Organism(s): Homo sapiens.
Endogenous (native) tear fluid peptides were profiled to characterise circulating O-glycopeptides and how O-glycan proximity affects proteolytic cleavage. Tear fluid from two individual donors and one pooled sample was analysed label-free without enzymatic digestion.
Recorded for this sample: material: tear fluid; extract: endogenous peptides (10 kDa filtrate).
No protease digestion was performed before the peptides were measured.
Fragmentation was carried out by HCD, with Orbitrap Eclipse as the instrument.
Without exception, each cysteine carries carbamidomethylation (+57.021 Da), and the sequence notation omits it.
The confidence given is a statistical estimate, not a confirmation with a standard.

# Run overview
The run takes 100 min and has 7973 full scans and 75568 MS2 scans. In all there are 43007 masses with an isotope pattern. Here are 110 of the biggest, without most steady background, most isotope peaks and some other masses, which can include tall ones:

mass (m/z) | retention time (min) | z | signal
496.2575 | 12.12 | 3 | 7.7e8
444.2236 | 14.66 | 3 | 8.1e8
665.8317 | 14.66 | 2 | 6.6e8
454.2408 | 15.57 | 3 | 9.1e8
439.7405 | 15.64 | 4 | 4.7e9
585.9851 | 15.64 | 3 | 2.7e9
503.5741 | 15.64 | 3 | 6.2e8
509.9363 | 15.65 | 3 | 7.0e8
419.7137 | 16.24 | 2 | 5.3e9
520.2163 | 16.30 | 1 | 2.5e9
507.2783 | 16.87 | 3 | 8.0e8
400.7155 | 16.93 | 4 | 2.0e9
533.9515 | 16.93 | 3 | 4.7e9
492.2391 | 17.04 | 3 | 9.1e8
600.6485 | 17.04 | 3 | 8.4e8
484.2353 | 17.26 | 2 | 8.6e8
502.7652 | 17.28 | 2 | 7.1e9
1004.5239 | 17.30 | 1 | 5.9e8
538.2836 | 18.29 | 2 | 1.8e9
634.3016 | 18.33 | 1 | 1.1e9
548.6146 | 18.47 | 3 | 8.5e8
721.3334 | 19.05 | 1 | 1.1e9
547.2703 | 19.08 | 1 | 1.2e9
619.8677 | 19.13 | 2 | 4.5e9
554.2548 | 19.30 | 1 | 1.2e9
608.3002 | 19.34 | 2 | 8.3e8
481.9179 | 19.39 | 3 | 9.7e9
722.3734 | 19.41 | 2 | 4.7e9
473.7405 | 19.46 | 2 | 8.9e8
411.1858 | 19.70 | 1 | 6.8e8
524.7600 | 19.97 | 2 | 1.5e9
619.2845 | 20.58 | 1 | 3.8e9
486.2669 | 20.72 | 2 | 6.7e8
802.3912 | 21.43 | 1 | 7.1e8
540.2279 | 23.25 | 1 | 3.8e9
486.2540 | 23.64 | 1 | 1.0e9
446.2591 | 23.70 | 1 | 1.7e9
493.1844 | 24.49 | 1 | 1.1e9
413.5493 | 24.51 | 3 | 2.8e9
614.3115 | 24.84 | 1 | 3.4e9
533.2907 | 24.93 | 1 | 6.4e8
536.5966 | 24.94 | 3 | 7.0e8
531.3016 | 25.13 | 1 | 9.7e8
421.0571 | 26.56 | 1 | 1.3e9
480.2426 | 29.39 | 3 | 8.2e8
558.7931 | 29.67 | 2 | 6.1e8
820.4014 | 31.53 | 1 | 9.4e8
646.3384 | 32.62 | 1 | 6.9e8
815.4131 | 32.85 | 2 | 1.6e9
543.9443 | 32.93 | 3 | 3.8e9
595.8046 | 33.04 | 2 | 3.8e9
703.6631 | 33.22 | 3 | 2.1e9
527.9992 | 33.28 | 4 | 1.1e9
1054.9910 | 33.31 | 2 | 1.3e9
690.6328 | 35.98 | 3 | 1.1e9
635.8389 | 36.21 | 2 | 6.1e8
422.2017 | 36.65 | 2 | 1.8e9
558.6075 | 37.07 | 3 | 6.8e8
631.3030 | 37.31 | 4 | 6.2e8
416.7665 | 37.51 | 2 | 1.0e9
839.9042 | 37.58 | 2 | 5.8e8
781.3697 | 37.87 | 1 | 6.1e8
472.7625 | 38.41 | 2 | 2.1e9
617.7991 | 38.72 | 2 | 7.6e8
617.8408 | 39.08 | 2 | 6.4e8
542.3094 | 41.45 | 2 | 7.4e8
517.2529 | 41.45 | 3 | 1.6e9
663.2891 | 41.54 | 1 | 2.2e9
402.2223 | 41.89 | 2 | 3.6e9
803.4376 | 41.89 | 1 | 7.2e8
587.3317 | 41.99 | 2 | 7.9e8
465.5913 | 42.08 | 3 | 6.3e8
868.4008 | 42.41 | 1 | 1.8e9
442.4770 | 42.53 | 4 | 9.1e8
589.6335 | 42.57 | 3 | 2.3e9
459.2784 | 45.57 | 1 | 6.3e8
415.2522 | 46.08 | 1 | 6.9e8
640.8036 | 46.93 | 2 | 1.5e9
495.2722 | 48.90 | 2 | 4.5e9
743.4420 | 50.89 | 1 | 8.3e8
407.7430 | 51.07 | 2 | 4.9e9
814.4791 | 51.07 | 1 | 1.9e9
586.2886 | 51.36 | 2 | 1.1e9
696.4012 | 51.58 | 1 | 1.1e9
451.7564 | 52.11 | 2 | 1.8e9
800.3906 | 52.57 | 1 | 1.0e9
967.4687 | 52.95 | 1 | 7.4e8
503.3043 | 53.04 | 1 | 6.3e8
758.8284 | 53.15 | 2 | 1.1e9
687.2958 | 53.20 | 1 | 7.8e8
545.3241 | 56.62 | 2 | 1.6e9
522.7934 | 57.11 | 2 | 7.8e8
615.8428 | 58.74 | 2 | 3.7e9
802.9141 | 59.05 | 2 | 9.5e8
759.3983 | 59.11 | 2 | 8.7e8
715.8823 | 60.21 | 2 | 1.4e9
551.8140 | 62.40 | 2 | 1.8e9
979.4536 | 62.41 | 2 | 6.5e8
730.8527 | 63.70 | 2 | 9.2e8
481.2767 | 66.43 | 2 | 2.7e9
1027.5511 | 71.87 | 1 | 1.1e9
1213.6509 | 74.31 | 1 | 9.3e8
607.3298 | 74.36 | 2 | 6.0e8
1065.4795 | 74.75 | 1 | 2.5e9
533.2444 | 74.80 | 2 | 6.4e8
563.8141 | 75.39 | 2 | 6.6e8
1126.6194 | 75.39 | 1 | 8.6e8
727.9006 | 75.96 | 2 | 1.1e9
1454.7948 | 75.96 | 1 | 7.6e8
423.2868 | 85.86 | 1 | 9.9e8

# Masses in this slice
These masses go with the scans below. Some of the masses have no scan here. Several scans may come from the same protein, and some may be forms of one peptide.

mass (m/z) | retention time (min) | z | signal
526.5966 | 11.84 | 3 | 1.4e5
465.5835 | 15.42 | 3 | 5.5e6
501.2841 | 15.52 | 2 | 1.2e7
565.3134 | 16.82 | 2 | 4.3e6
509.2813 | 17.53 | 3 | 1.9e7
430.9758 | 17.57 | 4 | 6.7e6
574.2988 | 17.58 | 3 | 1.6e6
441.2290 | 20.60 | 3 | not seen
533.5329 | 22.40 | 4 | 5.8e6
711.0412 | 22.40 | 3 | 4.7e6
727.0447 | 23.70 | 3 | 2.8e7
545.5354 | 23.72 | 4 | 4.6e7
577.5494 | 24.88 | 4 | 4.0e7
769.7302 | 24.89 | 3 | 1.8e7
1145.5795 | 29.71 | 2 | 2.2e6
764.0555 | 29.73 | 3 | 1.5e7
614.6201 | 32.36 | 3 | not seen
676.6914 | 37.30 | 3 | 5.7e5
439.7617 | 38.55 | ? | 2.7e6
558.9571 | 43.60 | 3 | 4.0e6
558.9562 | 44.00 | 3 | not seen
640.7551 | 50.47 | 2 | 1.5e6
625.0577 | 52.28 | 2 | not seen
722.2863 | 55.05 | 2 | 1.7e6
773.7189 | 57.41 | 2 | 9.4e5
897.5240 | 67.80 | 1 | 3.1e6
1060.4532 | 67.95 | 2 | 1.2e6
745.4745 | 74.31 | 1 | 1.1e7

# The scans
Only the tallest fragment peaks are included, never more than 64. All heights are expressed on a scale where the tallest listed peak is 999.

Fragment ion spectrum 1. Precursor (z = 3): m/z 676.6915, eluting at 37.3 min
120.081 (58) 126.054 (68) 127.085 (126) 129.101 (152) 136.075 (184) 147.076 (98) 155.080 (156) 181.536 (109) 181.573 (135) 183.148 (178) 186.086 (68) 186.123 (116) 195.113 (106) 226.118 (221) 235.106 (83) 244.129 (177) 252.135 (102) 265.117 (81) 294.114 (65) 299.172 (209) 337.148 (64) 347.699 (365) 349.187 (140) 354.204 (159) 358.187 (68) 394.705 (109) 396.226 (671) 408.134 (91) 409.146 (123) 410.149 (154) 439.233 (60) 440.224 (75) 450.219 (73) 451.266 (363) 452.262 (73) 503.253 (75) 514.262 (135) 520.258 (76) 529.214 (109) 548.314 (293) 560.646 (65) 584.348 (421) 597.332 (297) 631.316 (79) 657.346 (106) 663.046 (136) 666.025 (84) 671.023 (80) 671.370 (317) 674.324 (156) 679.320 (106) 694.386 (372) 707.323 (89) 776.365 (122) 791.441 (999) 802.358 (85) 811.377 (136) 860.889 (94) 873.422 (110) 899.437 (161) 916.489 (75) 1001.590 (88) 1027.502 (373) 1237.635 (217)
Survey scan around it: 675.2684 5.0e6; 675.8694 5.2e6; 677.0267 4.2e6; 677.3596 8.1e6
What each peak is:
| m/z | ion |
|---|---|
| 147.076 | y1 |
| 244.129 | y2 |
| 597.332 | y6 |
| 299.172 | y6(2+) |
| 694.386 | y7 |
| 347.699 | y7(2+) |
| 791.441 | y8 |
| 396.226 | y8(2+) |
| 1001.590 | y10 |
| 155.080 | b2 |
| 252.135 | b3 |
| 349.187 | b4 |
| 503.253 | b6 |
| 674.324 | b8 |
| 899.437 | b10 |
| 1027.502 | b11 |
| 1237.635 | b13 |
| 226.118 | y2-H2O |
| 127.085 | a2 |
| 671.023 | precursor-NH3(3+) |
| 186.123 | int(GK) |
| 195.113 | int(PP) |
| 451.266 | int(PPAGK) |
Assignment: GPPPPGGNPQQPLPPPAGKPQ [99%]
Source protein: Basic salivary proline-rich protein 3 (PRB3, Q04118)

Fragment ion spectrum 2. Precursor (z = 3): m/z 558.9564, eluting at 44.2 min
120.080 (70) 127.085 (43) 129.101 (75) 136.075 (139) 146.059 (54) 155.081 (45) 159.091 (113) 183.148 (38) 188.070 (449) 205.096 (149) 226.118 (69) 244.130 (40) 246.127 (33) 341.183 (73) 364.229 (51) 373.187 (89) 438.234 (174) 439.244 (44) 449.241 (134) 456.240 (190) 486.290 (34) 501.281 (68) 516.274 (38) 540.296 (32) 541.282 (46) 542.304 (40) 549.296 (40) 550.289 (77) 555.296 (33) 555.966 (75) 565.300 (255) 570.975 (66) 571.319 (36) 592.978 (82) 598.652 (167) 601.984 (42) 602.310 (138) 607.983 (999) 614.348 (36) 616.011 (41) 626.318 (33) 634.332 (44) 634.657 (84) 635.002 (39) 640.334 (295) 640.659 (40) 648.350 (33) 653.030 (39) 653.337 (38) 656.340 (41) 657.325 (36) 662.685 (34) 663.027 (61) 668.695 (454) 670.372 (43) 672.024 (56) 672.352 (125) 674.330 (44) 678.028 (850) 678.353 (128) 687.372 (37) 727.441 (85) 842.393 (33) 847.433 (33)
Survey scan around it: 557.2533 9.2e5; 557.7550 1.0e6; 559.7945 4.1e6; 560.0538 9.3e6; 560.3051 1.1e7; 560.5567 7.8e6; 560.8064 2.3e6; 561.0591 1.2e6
Relative to scan 1, the neutral mass is about 353.21 Da lighter. Shared peaks include that scan's b2 and b8. Moved by the same mass: scan 1's y6 to 244.130 (y3 here), y7 to 341.183 (y4 here), y8 to 438.234 (y5 here).
What each peak is:
| m/z | ion |
|---|---|
| 244.130 | y3 |
| 341.183 | y4 |
| 438.234 | y5 |
| 155.081 | b2 |
| 674.330 | b8 |
| 226.118 | y3-H2O |
| 127.085 | a2 |
Assignment: GPPPPGGNPQQPLPPPAG [90%]
Source protein: Basic salivary proline-rich protein 3 (PRB3, Q04118)

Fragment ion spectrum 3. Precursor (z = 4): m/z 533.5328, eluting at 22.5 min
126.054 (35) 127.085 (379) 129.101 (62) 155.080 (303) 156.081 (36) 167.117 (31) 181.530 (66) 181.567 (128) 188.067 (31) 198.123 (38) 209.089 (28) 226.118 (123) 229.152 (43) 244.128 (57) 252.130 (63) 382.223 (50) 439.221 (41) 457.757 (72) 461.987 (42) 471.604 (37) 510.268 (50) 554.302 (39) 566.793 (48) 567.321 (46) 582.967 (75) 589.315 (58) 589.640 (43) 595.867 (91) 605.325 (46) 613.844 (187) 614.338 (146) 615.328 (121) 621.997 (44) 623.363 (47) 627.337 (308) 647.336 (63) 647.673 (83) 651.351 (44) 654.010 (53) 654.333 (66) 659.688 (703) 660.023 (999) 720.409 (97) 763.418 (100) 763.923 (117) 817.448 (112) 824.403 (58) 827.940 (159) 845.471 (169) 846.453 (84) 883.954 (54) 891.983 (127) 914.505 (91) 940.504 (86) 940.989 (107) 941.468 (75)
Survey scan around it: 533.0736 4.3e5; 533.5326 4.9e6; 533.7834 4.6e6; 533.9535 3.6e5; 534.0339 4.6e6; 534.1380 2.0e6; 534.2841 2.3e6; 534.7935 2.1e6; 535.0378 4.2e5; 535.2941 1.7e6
What each peak is:
| m/z | ion |
|---|---|
| 244.128 | y2 |
| 554.302 | y5 |
| 651.351 | y6 |
| 845.471 | y8 |
| 613.844 | y11(2+) |
| 763.418 | y14(2+) |
| 827.940 | y15(2+) |
| 891.983 | y16(2+) |
| 940.504 | y17(2+) |
| 627.337 | y17(3+) |
| 659.688 | y18(3+) |
| 155.080 | b2 |
| 252.130 | b3 |
| 226.118 | y2-H2O |
| 605.325 | y11-NH3(2+) |
| 127.085 | a2 |
| 660.023 | y18(3+)+i |
| 763.923 | y14(2+)+i |
Assignment: GPPPQEGNKPQRPPPPGRPQ [99%]
Source protein: Basic salivary proline-rich protein 3 (PRB3, Q04118)

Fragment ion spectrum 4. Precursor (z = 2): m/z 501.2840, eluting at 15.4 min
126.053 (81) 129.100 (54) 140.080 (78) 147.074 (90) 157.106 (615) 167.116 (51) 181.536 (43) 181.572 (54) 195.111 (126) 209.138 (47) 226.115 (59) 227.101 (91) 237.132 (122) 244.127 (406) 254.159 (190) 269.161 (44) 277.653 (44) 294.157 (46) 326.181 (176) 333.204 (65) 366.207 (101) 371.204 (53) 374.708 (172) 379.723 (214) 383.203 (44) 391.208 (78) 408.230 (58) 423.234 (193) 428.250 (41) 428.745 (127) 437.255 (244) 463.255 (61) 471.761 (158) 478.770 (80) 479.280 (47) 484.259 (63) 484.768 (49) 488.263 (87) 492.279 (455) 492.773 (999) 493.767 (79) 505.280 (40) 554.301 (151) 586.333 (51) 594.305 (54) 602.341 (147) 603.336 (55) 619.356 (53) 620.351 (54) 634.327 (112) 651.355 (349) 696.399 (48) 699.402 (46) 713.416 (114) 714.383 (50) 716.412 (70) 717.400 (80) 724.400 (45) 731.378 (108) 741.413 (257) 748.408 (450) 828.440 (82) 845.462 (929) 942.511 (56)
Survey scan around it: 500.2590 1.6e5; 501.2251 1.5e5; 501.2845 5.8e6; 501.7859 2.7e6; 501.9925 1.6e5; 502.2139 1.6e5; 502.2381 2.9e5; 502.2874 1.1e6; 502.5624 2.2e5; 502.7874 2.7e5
Compared with scan 3, the neutral mass is about 1129.55 Da lighter. Shared peaks include scan 3's y2, y5, y6 and y8.
What each peak is:
| m/z | ion |
|---|---|
| 147.074 | y1 |
| 244.127 | y2 |
| 554.301 | y5 |
| 277.653 | y5(2+) |
| 651.355 | y6 |
| 326.181 | y6(2+) |
| 748.408 | y7 |
| 374.708 | y7(2+) |
| 845.462 | y8 |
| 423.234 | y8(2+) |
| 254.159 | b2 |
| 602.341 | b6 |
| 379.723 | b7(2+) |
| 428.250 | b8(2+) |
| 227.101 | y2-NH3 |
| 383.203 | y3-NH3 |
| 634.327 | y6-NH3 |
| 731.378 | y7-NH3 |
| 828.440 | y8-NH3 |
| 237.132 | b2-NH3 |
| 333.204 | b3-H2O |
| 741.413 | b7-NH3 |
| 492.279 | precursor-H2O(2+) |
| 492.773 | precursor-NH3(2+) |
| 167.116 | int(PP-CO) |
| 195.111 | int(PP) |
Assignment: RPPPPGRPQ [98%]
Source protein: Basic salivary proline-rich protein 3 (PRB3, Q04118)

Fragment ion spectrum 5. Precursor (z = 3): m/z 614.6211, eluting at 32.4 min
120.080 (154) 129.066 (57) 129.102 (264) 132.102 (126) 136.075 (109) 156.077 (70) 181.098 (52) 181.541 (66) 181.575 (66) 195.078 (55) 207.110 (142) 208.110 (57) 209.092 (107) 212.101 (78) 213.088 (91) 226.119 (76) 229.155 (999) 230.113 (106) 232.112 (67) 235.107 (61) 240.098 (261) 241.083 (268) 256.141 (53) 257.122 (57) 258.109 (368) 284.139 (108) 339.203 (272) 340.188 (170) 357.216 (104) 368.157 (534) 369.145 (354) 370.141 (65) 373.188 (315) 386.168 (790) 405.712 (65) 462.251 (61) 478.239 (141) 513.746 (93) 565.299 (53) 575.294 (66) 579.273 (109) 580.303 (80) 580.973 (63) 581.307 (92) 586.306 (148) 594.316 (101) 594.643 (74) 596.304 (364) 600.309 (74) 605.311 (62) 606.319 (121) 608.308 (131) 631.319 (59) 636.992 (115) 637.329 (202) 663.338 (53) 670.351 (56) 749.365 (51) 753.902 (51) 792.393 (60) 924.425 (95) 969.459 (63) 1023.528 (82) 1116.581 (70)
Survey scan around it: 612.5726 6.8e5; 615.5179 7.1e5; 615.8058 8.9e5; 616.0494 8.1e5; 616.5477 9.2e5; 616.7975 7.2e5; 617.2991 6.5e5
What each peak is: none
Assignment: no reliable match

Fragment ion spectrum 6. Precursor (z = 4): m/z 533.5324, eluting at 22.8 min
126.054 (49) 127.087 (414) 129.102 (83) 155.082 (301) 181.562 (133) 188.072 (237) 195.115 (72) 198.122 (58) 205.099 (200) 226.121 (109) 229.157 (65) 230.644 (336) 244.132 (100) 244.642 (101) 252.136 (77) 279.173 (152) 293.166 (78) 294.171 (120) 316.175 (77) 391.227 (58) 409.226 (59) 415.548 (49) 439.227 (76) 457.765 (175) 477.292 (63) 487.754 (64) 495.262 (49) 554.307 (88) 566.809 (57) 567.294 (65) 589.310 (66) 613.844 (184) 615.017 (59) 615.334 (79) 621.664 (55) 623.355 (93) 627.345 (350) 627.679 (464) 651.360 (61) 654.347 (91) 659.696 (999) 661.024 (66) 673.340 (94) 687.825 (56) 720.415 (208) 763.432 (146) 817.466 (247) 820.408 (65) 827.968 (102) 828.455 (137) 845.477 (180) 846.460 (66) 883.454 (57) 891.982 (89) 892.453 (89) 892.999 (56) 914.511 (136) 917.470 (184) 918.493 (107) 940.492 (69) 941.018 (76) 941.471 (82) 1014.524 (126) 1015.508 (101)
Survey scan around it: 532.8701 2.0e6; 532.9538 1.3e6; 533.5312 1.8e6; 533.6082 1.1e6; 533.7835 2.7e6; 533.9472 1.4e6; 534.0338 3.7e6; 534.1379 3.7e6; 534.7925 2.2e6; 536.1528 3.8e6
The same precursor as scan 3 and at about the same time. Recurring here: scan 3's y6, y8, y11(2+), y14(2+), y16(2+), y17(2+), y17(3+) and y18(3+).
What each peak is:
| m/z | ion |
|---|---|
| 244.132 | y2 |
| 554.307 | y5 |
| 651.360 | y6 |
| 845.477 | y8 |
| 613.844 | y11(2+) |
| 763.432 | y14(2+) |
| 891.982 | y16(2+) |
| 940.492 | y17(2+) |
| 627.345 | y17(3+) |
| 659.696 | y18(3+) |
| 155.082 | b2 |
| 252.136 | b3 |
| 226.121 | y2-H2O |
| 828.455 | y8-NH3 |
| 883.454 | y16-NH3(2+) |
| 127.087 | a2 |
| 627.679 | y17(3+)+i |
Assignment: GPPPQEGNKPQRPPPPGRPQ [90%]
Source protein: Basic salivary proline-rich protein 3 (PRB3, Q04118)

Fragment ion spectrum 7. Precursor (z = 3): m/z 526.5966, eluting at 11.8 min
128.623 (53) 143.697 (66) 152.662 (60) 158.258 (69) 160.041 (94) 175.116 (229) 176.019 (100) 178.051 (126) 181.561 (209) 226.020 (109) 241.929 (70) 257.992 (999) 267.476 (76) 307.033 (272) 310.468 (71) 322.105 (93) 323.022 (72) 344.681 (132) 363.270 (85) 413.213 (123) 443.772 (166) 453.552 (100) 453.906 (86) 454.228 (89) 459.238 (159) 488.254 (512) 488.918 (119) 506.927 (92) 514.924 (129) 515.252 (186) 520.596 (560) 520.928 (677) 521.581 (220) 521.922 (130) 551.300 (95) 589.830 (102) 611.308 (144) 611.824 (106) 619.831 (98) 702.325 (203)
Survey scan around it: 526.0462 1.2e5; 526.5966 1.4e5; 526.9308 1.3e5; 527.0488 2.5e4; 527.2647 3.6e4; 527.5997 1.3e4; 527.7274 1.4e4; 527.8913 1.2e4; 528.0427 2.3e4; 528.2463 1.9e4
What each peak is:
| m/z | ion |
|---|---|
| 175.116 | y1 |
| 551.300 | y4 |
| 344.681 | y5(2+) |
| 413.213 | y6(2+) |
| 619.831 | y9(2+) |
| 459.238 | y10(3+) |
| 702.325 | b11(2+) |
| 611.308 | y9-NH3(2+) |
| 322.105 | b3-H2O |
| 520.596 | precursor-H2O(3+) |
| 520.928 | precursor-NH3(3+) |
Assignment: DSHEKRHHGYRR [90%]
Source protein: Histatin-1 (HTN1, P15515)

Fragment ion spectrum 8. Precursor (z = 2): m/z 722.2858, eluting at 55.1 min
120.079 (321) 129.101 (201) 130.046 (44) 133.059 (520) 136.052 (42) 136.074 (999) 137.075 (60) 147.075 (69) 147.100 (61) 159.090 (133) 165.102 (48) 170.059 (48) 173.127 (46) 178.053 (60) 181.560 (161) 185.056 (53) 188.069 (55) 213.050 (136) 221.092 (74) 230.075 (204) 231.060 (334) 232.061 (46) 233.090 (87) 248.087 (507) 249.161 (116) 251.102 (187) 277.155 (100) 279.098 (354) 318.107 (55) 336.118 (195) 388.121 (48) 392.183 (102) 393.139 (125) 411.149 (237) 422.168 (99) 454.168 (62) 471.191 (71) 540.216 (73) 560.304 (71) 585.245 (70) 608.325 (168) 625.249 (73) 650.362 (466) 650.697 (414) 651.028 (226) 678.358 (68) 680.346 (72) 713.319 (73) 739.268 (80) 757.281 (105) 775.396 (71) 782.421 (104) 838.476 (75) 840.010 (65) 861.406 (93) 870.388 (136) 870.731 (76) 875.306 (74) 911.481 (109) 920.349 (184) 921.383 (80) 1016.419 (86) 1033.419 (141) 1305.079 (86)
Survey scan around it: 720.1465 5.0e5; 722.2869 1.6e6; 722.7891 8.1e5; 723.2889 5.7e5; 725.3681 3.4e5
What each peak is:
| m/z | ion |
|---|---|
| 133.059 | y1 |
| 248.087 | y2 |
| 411.149 | y3 |
| 221.092 | b2 |
| 336.118 | b3 |
| 757.281 | b7 |
| 920.349 | b8 |
| 1033.419 | b9 |
| 230.075 | y2-H2O |
| 231.060 | y2-NH3 |
| 393.139 | y3-H2O |
| 318.107 | b3-H2O |
| 739.268 | b7-H2O |
| 249.161 | int(YL-CO) |
| 251.102 | int(DY-CO) |
| 277.155 | int(YL) |
| 279.098 | int(DY) |
| 392.183 | int(LYD) |
| 422.168 | int(YGSN) |
| 136.074 | Imm-Y |
Assignment: YGDYGSNYLYDN [99%]
Source protein: Histatin-1 (HTN1, P15515)

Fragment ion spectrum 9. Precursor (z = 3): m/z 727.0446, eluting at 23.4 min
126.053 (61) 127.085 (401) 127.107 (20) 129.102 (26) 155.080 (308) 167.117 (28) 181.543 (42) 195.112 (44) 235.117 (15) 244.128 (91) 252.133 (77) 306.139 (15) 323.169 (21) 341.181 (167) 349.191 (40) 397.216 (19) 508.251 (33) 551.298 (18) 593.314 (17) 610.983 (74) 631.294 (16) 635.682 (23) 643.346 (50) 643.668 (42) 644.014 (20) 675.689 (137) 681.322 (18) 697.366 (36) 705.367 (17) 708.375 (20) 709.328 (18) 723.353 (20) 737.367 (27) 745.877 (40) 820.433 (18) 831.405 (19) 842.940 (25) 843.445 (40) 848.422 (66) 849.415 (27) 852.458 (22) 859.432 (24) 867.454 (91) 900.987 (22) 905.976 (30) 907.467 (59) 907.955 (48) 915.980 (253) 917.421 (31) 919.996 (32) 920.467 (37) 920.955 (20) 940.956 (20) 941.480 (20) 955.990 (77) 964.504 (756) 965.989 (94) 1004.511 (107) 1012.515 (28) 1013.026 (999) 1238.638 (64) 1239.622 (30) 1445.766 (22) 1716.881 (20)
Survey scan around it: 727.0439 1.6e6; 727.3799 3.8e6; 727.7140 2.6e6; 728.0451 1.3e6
What each peak is:
| m/z | ion |
|---|---|
| 244.128 | y2 |
| 341.181 | y3 |
| 848.422 | y8 |
| 1004.511 | y9 |
| 1238.638 | y11 |
| 867.454 | y16(2+) |
| 915.980 | y17(2+) |
| 964.504 | y18(2+) |
| 1013.026 | y19(2+) |
| 675.689 | y19(3+) |
| 155.080 | b2 |
| 252.133 | b3 |
| 349.191 | b4 |
| 941.480 | b10 |
| 919.996 | b18(2+) |
| 323.169 | y3-H2O |
| 831.405 | y8-NH3 |
| 1716.881 | y16-NH3 |
| 907.467 | y17-NH3(2+) |
| 955.990 | y18-NH3(2+) |
| 127.085 | a2 |
| 167.117 | int(PP-CO) |
| 195.112 | int(PP) |
| 235.117 | int(PH) |
| 508.251 | int(PPQGQ) |
| 593.314 | int(PPQGGR) |
Assignment: GPPPPPQGGRPHRPPQGQPPQ [90%]
Source protein: Basic salivary proline-rich protein 3 (PRB3, Q04118)

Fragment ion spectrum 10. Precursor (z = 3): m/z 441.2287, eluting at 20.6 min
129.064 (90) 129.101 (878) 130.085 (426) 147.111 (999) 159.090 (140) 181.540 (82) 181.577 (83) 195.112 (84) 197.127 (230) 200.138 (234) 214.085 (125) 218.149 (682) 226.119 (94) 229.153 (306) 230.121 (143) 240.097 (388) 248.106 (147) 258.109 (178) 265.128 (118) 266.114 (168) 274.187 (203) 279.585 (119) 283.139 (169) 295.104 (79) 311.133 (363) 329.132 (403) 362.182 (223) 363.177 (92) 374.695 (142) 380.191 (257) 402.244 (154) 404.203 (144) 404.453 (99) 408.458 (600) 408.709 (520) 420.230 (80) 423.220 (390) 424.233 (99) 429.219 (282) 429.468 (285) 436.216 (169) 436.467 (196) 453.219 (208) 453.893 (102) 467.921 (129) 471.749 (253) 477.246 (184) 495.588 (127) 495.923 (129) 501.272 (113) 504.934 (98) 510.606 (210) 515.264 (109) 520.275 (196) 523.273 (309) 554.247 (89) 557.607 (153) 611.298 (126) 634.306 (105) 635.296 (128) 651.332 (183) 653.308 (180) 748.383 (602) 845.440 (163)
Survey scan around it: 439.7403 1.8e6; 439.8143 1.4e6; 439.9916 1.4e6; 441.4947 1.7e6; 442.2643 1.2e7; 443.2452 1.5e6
What each peak is:
| m/z | ion |
|---|---|
| 523.273 | y5 |
| 651.332 | y6 |
| 748.383 | y7 |
| 374.695 | y7(2+) |
| 845.440 | y8 |
| 423.220 | y8(2+) |
| 471.749 | y9(2+) |
| 520.275 | y10(2+) |
| 283.139 | b3 |
| 380.191 | b4 |
| 477.246 | b5 |
| 634.306 | y6-NH3 |
| 265.128 | b3-H2O |
| 266.114 | b3-NH3 |
| 362.182 | b4-H2O |
Assignment: QGPPPPPQGGRPH [98%]
Source protein: Basic salivary proline-rich protein 3 (PRB3, Q04118)

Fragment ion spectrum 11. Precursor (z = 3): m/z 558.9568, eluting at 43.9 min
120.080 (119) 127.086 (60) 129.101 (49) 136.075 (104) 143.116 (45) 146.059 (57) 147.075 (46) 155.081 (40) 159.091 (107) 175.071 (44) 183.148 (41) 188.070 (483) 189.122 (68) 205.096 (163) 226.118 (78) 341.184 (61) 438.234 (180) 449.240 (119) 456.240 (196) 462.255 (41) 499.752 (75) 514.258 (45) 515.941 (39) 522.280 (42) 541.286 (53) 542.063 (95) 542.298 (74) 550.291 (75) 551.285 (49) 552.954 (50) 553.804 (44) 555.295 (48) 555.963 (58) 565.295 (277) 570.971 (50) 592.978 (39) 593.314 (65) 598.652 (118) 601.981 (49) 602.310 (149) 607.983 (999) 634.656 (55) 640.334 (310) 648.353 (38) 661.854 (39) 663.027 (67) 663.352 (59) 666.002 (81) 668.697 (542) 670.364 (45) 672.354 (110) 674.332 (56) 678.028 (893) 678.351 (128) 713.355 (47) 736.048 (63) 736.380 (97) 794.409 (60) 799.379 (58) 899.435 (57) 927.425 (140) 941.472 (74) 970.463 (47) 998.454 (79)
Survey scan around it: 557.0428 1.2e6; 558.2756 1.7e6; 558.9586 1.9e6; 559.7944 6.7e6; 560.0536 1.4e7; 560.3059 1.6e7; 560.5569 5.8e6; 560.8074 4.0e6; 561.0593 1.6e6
The same precursor as scan 2 and at about the same time. Shared peaks include scan 2's b2, b8, y4 and y5.
What each peak is:
| m/z | ion |
|---|---|
| 147.075 | y2 |
| 341.184 | y4 |
| 438.234 | y5 |
| 155.081 | b2 |
| 674.332 | b8 |
| 899.435 | b10 |
| 226.118 | y3-H2O |
| 127.086 | a2 |
| 552.954 | precursor-H2O(3+) |
Assignment: GPPPPGGNPQQPLPPPAG [90%]
Source protein: Basic salivary proline-rich protein 3 (PRB3, Q04118)

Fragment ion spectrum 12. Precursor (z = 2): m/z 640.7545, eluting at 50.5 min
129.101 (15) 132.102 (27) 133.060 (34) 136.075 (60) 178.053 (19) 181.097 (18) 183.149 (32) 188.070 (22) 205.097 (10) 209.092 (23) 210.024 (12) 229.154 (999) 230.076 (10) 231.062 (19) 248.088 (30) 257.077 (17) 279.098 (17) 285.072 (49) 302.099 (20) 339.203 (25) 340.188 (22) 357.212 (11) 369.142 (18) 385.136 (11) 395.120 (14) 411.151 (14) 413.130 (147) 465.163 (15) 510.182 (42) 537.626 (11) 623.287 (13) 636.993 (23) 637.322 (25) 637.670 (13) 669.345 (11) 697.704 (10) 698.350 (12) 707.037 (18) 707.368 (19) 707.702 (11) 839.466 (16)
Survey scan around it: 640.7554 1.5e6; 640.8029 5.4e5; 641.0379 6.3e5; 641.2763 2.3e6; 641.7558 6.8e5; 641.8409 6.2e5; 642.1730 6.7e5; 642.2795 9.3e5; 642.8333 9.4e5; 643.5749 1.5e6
Compared with scan 8, this peptide measures about 163.06 Da lighter. Shared peaks include that scan's y1, y2 and y3.
What each peak is:
| m/z | ion |
|---|---|
| 133.060 | y1 |
| 248.088 | y2 |
| 411.151 | y3 |
| 230.076 | y2-H2O |
| 231.062 | y2-NH3 |
| 136.075 | Imm-Y |
Assignment: GDYGSNYLYDN [55%]
Source protein: Histatin-1 (HTN1, P15515), if the peptide is right

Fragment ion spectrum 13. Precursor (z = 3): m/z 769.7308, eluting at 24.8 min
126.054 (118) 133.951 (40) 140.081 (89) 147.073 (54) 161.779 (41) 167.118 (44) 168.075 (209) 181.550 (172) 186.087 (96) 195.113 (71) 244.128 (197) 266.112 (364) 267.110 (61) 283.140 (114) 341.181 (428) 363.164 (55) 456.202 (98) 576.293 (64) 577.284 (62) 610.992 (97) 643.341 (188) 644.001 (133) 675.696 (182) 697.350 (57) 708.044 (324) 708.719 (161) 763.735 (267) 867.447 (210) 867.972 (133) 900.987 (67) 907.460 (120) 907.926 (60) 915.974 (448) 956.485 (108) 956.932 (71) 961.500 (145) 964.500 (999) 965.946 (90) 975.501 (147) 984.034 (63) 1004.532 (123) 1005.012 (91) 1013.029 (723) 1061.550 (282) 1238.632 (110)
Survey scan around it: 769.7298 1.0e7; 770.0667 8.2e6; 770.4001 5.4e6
Compared with scan 9, the neutral mass is about 128.06 Da heavier. The peaks in common include that scan's y2, y3, y9, y11, y16(2+), y17(2+), y18(2+) and y19(2+). Shifted by that mass: that scan's b2 to 283.140 (b3 here).
What each peak is:
| m/z | ion |
|---|---|
| 244.128 | y2 |
| 341.181 | y3 |
| 1004.532 | y9 |
| 1238.632 | y11 |
| 867.447 | y16(2+) |
| 915.974 | y17(2+) |
| 964.500 | y18(2+) |
| 1013.029 | y19(2+) |
| 1061.550 | y20(2+) |
| 186.087 | b2 |
| 283.140 | b3 |
| 907.460 | y17-NH3(2+) |
| 168.075 | b2-H2O |
| 266.112 | b3-NH3 |
| 363.164 | b4-NH3 |
| 975.501 | b19-NH3(2+) |
| 763.735 | precursor-H2O(3+) |
| 167.118 | int(PP-CO) |
| 195.113 | int(PP) |
Assignment: QGPPPPPQGGRPHRPPQGQPPQ [90%]
Source protein: Basic salivary proline-rich protein 3 (PRB3, Q04118)

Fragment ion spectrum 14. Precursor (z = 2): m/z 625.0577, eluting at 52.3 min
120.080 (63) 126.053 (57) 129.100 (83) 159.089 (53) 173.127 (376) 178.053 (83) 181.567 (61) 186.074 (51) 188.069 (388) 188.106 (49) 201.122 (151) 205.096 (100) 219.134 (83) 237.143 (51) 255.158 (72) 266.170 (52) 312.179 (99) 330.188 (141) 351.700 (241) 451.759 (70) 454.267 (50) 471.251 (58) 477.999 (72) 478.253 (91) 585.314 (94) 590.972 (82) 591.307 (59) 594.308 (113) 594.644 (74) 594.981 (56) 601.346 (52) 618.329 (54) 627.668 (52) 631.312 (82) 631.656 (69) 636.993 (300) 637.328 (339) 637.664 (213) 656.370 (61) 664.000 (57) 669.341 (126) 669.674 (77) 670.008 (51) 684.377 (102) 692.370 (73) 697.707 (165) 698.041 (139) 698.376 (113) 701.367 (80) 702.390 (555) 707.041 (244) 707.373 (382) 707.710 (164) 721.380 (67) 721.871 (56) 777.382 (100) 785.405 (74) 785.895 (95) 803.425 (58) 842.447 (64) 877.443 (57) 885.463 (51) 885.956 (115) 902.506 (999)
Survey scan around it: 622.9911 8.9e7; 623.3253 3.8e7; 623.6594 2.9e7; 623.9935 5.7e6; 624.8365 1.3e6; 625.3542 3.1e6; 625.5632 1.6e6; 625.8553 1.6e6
What each peak is: none
Assignment: none found

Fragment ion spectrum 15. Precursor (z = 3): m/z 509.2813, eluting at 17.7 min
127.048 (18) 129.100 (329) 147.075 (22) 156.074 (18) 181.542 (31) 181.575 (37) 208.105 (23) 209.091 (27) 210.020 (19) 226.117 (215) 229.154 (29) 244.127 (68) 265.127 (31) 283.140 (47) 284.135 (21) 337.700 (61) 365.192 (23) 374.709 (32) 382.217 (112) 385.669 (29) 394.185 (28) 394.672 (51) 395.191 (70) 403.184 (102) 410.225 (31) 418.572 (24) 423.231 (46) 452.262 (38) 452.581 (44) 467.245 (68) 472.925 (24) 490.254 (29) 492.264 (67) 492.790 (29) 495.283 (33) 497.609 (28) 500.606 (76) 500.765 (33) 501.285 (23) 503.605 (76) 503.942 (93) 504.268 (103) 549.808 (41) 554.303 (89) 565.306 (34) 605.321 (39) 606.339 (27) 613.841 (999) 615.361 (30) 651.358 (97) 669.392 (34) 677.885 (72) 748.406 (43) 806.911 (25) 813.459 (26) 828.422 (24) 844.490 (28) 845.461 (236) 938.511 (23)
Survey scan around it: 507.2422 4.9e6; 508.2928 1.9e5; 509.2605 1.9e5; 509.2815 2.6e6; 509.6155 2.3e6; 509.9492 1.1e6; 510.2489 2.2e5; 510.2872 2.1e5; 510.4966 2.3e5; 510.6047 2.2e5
Relative to scan 4, the neutral mass is about 524.27 Da heavier. Shared peaks include that scan's y1, y2, y5, y6, y7, y7(2+), y8 and y8(2+).
What each peak is:
| m/z | ion |
|---|---|
| 147.075 | y1 |
| 244.127 | y2 |
| 554.303 | y5 |
| 651.358 | y6 |
| 748.406 | y7 |
| 374.709 | y7(2+) |
| 845.461 | y8 |
| 423.231 | y8(2+) |
| 501.285 | y9(2+) |
| 565.306 | y10(2+) |
| 613.841 | y11(2+) |
| 677.885 | y12(2+) |
| 452.262 | y12(3+) |
| 226.117 | y2-H2O |
| 382.217 | y3-H2O |
| 828.422 | y8-NH3 |
| 605.321 | y11-NH3(2+) |
| 283.140 | b3-NH3 |
| 503.605 | precursor-NH3(3+) |
| 503.942 | precursor-NH3(3+)+i |
Assignment: GNKPQRPPPPGRPQ [99%]
Source protein: Basic salivary proline-rich protein 3 (PRB3, Q04118)

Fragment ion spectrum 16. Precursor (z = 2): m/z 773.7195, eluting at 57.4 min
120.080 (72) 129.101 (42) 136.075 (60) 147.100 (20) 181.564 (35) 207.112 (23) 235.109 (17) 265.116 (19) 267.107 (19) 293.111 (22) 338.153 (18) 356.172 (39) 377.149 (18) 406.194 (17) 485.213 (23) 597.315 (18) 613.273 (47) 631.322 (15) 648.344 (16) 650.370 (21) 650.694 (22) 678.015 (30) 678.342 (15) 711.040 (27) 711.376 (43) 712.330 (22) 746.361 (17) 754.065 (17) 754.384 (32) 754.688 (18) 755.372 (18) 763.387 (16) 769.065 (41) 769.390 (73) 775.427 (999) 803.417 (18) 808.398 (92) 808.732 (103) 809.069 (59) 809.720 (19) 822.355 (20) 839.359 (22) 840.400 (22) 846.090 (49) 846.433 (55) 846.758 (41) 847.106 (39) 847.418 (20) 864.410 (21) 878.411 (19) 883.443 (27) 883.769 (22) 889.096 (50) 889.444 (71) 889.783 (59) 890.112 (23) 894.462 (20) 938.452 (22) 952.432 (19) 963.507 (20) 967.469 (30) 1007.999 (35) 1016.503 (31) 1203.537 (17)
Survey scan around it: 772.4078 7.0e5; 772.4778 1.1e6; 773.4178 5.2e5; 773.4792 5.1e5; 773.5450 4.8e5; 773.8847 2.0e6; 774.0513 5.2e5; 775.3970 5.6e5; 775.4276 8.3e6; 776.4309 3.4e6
What each peak is: none
Assignment: no reliable match

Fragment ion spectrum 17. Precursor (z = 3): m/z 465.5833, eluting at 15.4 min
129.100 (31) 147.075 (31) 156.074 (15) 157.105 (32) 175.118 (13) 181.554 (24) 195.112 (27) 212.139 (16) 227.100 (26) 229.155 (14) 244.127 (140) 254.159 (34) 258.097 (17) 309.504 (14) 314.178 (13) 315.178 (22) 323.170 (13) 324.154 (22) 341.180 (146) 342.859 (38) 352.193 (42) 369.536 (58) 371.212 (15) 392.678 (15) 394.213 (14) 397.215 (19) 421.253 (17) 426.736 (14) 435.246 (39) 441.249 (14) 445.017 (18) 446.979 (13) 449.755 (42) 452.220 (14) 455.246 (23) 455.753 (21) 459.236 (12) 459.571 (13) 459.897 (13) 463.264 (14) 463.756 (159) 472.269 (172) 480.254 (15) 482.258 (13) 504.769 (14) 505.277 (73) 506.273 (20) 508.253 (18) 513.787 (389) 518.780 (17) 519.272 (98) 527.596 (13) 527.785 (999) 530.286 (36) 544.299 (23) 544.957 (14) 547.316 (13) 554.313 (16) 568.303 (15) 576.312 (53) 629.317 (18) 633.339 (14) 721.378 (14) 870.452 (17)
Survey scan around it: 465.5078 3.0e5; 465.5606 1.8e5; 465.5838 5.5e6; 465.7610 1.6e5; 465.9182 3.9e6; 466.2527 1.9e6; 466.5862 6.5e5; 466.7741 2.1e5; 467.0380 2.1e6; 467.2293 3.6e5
What each peak is:
| m/z | ion |
|---|---|
| 147.075 | y1 |
| 244.127 | y2 |
| 341.180 | y3 |
| 254.159 | b2 |
| 547.316 | b4 |
| 371.212 | b6(2+) |
| 435.246 | b7(2+) |
| 463.756 | b8(2+) |
| 527.785 | b9(2+) |
| 576.312 | b10(2+) |
| 227.100 | y2-NH3 |
| 323.170 | y3-H2O |
| 324.154 | y3-NH3 |
| 452.220 | y4-NH3 |
| 530.286 | b4-NH3 |
| 314.178 | b5-NH3(2+) |
| 426.736 | b7-NH3(2+) |
| 455.246 | b8-NH3(2+) |
| 518.780 | b9-H2O(2+) |
| 519.272 | b9-NH3(2+) |
| 459.571 | precursor-H2O(3+) |
| 195.112 | int(PP) |
Assignment: RPHRPPQGQPPQ [99%]
Source protein: Basic salivary proline-rich protein 3 (PRB3, Q04118)

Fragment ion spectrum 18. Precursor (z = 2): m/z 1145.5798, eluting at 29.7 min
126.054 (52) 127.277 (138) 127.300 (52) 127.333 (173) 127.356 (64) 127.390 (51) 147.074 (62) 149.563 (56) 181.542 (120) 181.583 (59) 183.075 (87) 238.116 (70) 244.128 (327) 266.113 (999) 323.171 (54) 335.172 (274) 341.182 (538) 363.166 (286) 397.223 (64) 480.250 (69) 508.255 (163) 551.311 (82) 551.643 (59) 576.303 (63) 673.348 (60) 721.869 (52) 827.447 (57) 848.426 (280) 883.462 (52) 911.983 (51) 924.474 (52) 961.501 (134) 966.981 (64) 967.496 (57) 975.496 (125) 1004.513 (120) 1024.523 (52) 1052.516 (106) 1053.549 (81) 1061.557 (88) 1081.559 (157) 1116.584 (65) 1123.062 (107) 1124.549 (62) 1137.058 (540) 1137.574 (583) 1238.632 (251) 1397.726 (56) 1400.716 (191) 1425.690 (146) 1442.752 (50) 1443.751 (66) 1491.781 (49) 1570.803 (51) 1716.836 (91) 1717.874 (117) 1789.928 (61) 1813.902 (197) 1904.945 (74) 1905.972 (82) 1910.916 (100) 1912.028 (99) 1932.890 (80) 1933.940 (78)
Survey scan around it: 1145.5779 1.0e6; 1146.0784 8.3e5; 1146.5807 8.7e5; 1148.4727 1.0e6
Against scan 13, this peptide measures about 17.03 Da lighter. The peaks in common include that scan's y2, y3, y9, y11 and y20(2+). Shifted by that mass: scan 13's b3 to 266.113.
What each peak is:
| m/z | ion |
|---|---|
| 147.074 | y1 |
| 244.128 | y2 |
| 341.182 | y3 |
| 848.426 | y8 |
| 1004.513 | y9 |
| 1238.632 | y11 |
| 1061.557 | y20(2+) |
| 266.113 | b3 |
| 363.166 | b4 |
| 1052.516 | b11 |
| 1442.752 | b14 |
| 721.869 | b14(2+) |
| 975.496 | b19(2+) |
| 323.171 | y3-H2O |
| 1124.549 | y10-NH3 |
| 1491.781 | y14-NH3 |
| 1716.836 | y16-NH3 |
| 1813.902 | y17-NH3 |
| 1081.559 | y21-NH3(2+) |
| 1425.690 | b14-NH3 |
| 966.981 | b19-NH3(2+) |
| 238.116 | a3 |
| 335.172 | a4 |
| 1024.523 | a11 |
| 1137.058 | precursor-NH3(2+) |
| 1443.751 | b14+i |
Assignment: (-17.03)-QGPPPPPQGGRPHRPPQGQPPQ [90%]
Source protein: Basic salivary proline-rich protein 3 (PRB3, Q04118)

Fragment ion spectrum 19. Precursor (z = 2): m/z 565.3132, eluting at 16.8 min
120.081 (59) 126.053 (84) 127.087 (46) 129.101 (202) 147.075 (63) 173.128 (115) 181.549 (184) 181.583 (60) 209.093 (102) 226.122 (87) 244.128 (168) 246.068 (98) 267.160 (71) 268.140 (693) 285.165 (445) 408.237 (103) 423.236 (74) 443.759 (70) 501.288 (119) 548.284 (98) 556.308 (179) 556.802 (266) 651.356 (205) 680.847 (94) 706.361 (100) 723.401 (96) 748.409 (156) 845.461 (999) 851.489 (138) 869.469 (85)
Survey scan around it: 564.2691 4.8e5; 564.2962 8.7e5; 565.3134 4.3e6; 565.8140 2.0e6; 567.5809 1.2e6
Against scan 4, this peptide measures about 128.06 Da heavier. Recurring here: scan 4's y1, y2, y6, y7, y8 and y8(2+). Shifted by that mass, divided by the ion's charge: that scan's b7(2+) to 443.759 (b8(2+) here).
What each peak is:
| m/z | ion |
|---|---|
| 147.075 | y1 |
| 244.128 | y2 |
| 651.356 | y6 |
| 748.409 | y7 |
| 845.461 | y8 |
| 423.236 | y8(2+) |
| 501.288 | y9(2+) |
| 285.165 | b2 |
| 443.759 | b8(2+) |
| 267.160 | b2-H2O |
| 268.140 | b2-NH3 |
| 869.469 | b8-NH3 |
| 556.308 | precursor-H2O(2+) |
| 556.802 | precursor-NH3(2+) |
| 408.237 | int(PPGR) |
Assignment: QRPPPPGRPQ [99%]
Source protein: Basic salivary proline-rich protein 3 (PRB3, Q04118)

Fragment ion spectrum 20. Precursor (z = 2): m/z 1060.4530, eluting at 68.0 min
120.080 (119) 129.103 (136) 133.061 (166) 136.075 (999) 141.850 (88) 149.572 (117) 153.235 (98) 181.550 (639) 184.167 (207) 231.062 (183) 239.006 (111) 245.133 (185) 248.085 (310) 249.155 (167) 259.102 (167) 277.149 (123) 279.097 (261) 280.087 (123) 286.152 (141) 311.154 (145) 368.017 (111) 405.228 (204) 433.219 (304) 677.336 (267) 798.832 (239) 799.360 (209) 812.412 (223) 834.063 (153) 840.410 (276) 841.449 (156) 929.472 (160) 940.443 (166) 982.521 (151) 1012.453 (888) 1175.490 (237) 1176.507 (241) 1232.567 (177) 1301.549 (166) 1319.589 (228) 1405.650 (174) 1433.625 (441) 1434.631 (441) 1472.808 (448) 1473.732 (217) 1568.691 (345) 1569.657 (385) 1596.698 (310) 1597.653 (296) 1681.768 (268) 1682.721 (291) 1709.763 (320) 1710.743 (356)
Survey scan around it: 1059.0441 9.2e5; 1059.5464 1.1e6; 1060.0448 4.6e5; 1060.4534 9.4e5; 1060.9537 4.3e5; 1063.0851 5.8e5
Against scan 8, this peptide measures about 676.33 Da heavier. Recurring here: scan 8's y1 and y2. Shifted by that mass: that scan's b3 to 1012.453 (b8 here), b7 to 1433.625 (b12 here), b8 to 1596.698 (b13 here), b9 to 1709.763 (b14 here).
What each peak is:
| m/z | ion |
|---|---|
| 133.061 | y1 |
| 248.085 | y2 |
| 286.152 | b2 |
| 433.219 | b3 |
| 677.336 | b5 |
| 840.410 | b6 |
| 1012.453 | b8 |
| 1319.589 | b11 |
| 1433.625 | b12 |
| 1596.698 | b13 |
| 798.832 | b13(2+) |
| 1709.763 | b14 |
| 231.062 | y2-NH3 |
| 1301.549 | b11-H2O |
| 405.228 | a3 |
| 812.412 | a6 |
| 1568.691 | a13 |
| 1681.768 | a14 |
| 259.102 | int(GSN) |
| 279.097 | int(DY) |
| 120.080 | Imm-F |
| 136.075 | Imm-Y |
| 1434.631 | b12+i |
Assignment: REFPFYGDYGSNYLYDN [99%]
Source protein: Histatin-1 (HTN1, P15515)

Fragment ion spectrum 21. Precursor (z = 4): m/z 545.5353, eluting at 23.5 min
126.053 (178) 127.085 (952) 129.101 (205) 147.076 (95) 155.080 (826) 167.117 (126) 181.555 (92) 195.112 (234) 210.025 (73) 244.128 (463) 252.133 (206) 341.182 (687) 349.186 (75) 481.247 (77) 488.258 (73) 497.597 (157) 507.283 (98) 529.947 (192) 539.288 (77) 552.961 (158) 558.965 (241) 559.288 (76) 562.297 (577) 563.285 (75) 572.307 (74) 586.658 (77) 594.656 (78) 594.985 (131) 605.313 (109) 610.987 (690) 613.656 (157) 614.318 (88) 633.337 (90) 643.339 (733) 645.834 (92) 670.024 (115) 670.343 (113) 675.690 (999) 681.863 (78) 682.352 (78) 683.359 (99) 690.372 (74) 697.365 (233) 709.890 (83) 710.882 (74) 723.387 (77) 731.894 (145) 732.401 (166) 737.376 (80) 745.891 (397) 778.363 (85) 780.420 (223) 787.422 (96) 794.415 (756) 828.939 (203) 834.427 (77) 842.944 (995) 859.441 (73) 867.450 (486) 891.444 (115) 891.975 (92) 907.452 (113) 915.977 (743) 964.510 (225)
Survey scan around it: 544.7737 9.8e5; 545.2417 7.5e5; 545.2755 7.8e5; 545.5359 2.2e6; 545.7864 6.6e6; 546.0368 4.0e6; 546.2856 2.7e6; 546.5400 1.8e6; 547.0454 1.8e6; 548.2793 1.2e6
The same neutral mass as scan 9, at another charge and at about the same time. Recurring here: that scan's b3, b4, y2, y3, y16(2+), y17(2+), y18(2+) and y19(3+).
What each peak is:
| m/z | ion |
|---|---|
| 147.076 | y1 |
| 244.128 | y2 |
| 341.182 | y3 |
| 867.450 | y16(2+) |
| 915.977 | y17(2+) |
| 610.987 | y17(3+) |
| 964.510 | y18(2+) |
| 643.339 | y18(3+) |
| 675.690 | y19(3+) |
| 155.080 | b2 |
| 252.133 | b3 |
| 349.186 | b4 |
| 613.656 | b18(3+) |
| 907.452 | y17-NH3(2+) |
| 127.085 | a2 |
| 167.117 | int(PP-CO) |
| 195.112 | int(PP) |
Assignment: GPPPPPQGGRPHRPPQGQPPQ [90%]
Source protein: Basic salivary proline-rich protein 3 (PRB3, Q04118)

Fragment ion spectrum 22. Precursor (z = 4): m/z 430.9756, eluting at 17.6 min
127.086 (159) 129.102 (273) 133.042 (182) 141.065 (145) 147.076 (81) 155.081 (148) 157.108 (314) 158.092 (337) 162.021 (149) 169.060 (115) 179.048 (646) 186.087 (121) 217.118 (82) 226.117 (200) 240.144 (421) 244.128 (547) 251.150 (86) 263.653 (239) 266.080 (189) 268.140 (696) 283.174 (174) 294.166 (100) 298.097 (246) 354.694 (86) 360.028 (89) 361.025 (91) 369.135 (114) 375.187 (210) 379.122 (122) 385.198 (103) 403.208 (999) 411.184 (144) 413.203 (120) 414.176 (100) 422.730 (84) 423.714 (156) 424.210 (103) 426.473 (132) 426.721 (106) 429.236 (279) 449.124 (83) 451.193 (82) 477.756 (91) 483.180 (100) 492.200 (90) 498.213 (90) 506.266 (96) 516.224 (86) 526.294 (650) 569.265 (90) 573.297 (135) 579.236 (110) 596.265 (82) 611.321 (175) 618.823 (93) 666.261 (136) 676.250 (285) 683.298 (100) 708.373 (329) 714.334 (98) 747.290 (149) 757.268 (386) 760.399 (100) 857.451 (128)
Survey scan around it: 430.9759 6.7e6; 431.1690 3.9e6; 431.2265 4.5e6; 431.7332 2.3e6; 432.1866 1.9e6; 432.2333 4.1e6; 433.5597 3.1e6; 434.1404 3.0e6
What each peak is:
| m/z | ion |
|---|---|
| 147.076 | y1 |
| 244.128 | y2 |
| 526.294 | y5 |
| 263.653 | y5(2+) |
| 760.399 | y7 |
| 857.451 | y8 |
| 429.236 | y8(2+) |
| 477.756 | y9(2+) |
| 506.266 | y10(2+) |
| 618.823 | y12(2+) |
| 186.087 | b2 |
| 226.117 | y2-H2O |
| 169.060 | b2-NH3 |
| 375.187 | b8-H2O(2+) |
| 423.714 | b9-H2O(2+) |
| 424.210 | b9-NH3(2+) |
| 158.092 | a2 |
| 426.473 | precursor-H2O(4+) |
| 426.721 | precursor-NH3(4+) |
| 283.174 | int(PGK) |
Assignment: QGGNKPQGPPPHPGKPQ [98%]
Source protein: Basic salivary proline-rich protein 3 (PRB3, Q04118)

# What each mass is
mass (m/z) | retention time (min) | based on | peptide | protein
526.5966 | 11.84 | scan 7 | DSHEKRHHGYRR | HTN1
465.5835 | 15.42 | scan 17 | RPHRPPQGQPPQ | PRB3
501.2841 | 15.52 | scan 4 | RPPPPGRPQ | PRB3
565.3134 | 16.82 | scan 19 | QRPPPPGRPQ | PRB3
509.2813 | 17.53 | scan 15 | GNKPQRPPPPGRPQ | PRB3
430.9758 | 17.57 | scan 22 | QGGNKPQGPPPHPGKPQ | PRB3
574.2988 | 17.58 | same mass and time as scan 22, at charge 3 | QGGNKPQGPPPHPGKPQ | PRB3
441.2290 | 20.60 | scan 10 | QGPPPPPQGGRPH | PRB3
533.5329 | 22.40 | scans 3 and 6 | GPPPQEGNKPQRPPPPGRPQ | PRB3
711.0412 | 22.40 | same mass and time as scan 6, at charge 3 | GPPPQEGNKPQRPPPPGRPQ | PRB3
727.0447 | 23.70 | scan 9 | GPPPPPQGGRPHRPPQGQPPQ | PRB3
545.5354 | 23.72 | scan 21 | GPPPPPQGGRPHRPPQGQPPQ | PRB3
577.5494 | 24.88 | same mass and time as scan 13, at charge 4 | QGPPPPPQGGRPHRPPQGQPPQ | PRB3
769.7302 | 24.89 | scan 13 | QGPPPPPQGGRPHRPPQGQPPQ | PRB3
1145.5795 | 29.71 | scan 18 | (-17.03)-QGPPPPPQGGRPHRPPQGQPPQ | PRB3
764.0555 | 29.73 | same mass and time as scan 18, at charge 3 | (-17.03)-QGPPPPPQGGRPHRPPQGQPPQ | PRB3
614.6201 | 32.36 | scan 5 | not assigned | -
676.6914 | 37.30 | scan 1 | GPPPPGGNPQQPLPPPAGKPQ | PRB3
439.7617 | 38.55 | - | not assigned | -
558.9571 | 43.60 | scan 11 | GPPPPGGNPQQPLPPPAG | PRB3
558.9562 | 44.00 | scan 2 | GPPPPGGNPQQPLPPPAG | PRB3
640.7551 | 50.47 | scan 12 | GDYGSNYLYDN (uncertain) | HTN1, if the peptide is right
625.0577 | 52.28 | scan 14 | not assigned | -
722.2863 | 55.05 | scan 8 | YGDYGSNYLYDN | HTN1
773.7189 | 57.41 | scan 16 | not assigned | -
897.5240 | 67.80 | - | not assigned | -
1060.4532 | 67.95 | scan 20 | REFPFYGDYGSNYLYDN | HTN1
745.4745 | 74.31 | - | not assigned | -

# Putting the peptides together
- Scans 1, 2, 3, 4, 6, 9, 10, 11, 13, 15, 17, 18, 19, 21 and 22: 11 peptides of Basic salivary proline-rich protein 3 (PRB3, Q04118). These scans cover residues 273-351 of its 351 residues.
- Scans 7, 8 and 20: 3 peptides of Histatin-1 (HTN1, P15515). These scans cover residues 20-31 and 41-57 of its 57 residues. Scan 12 may belong here too.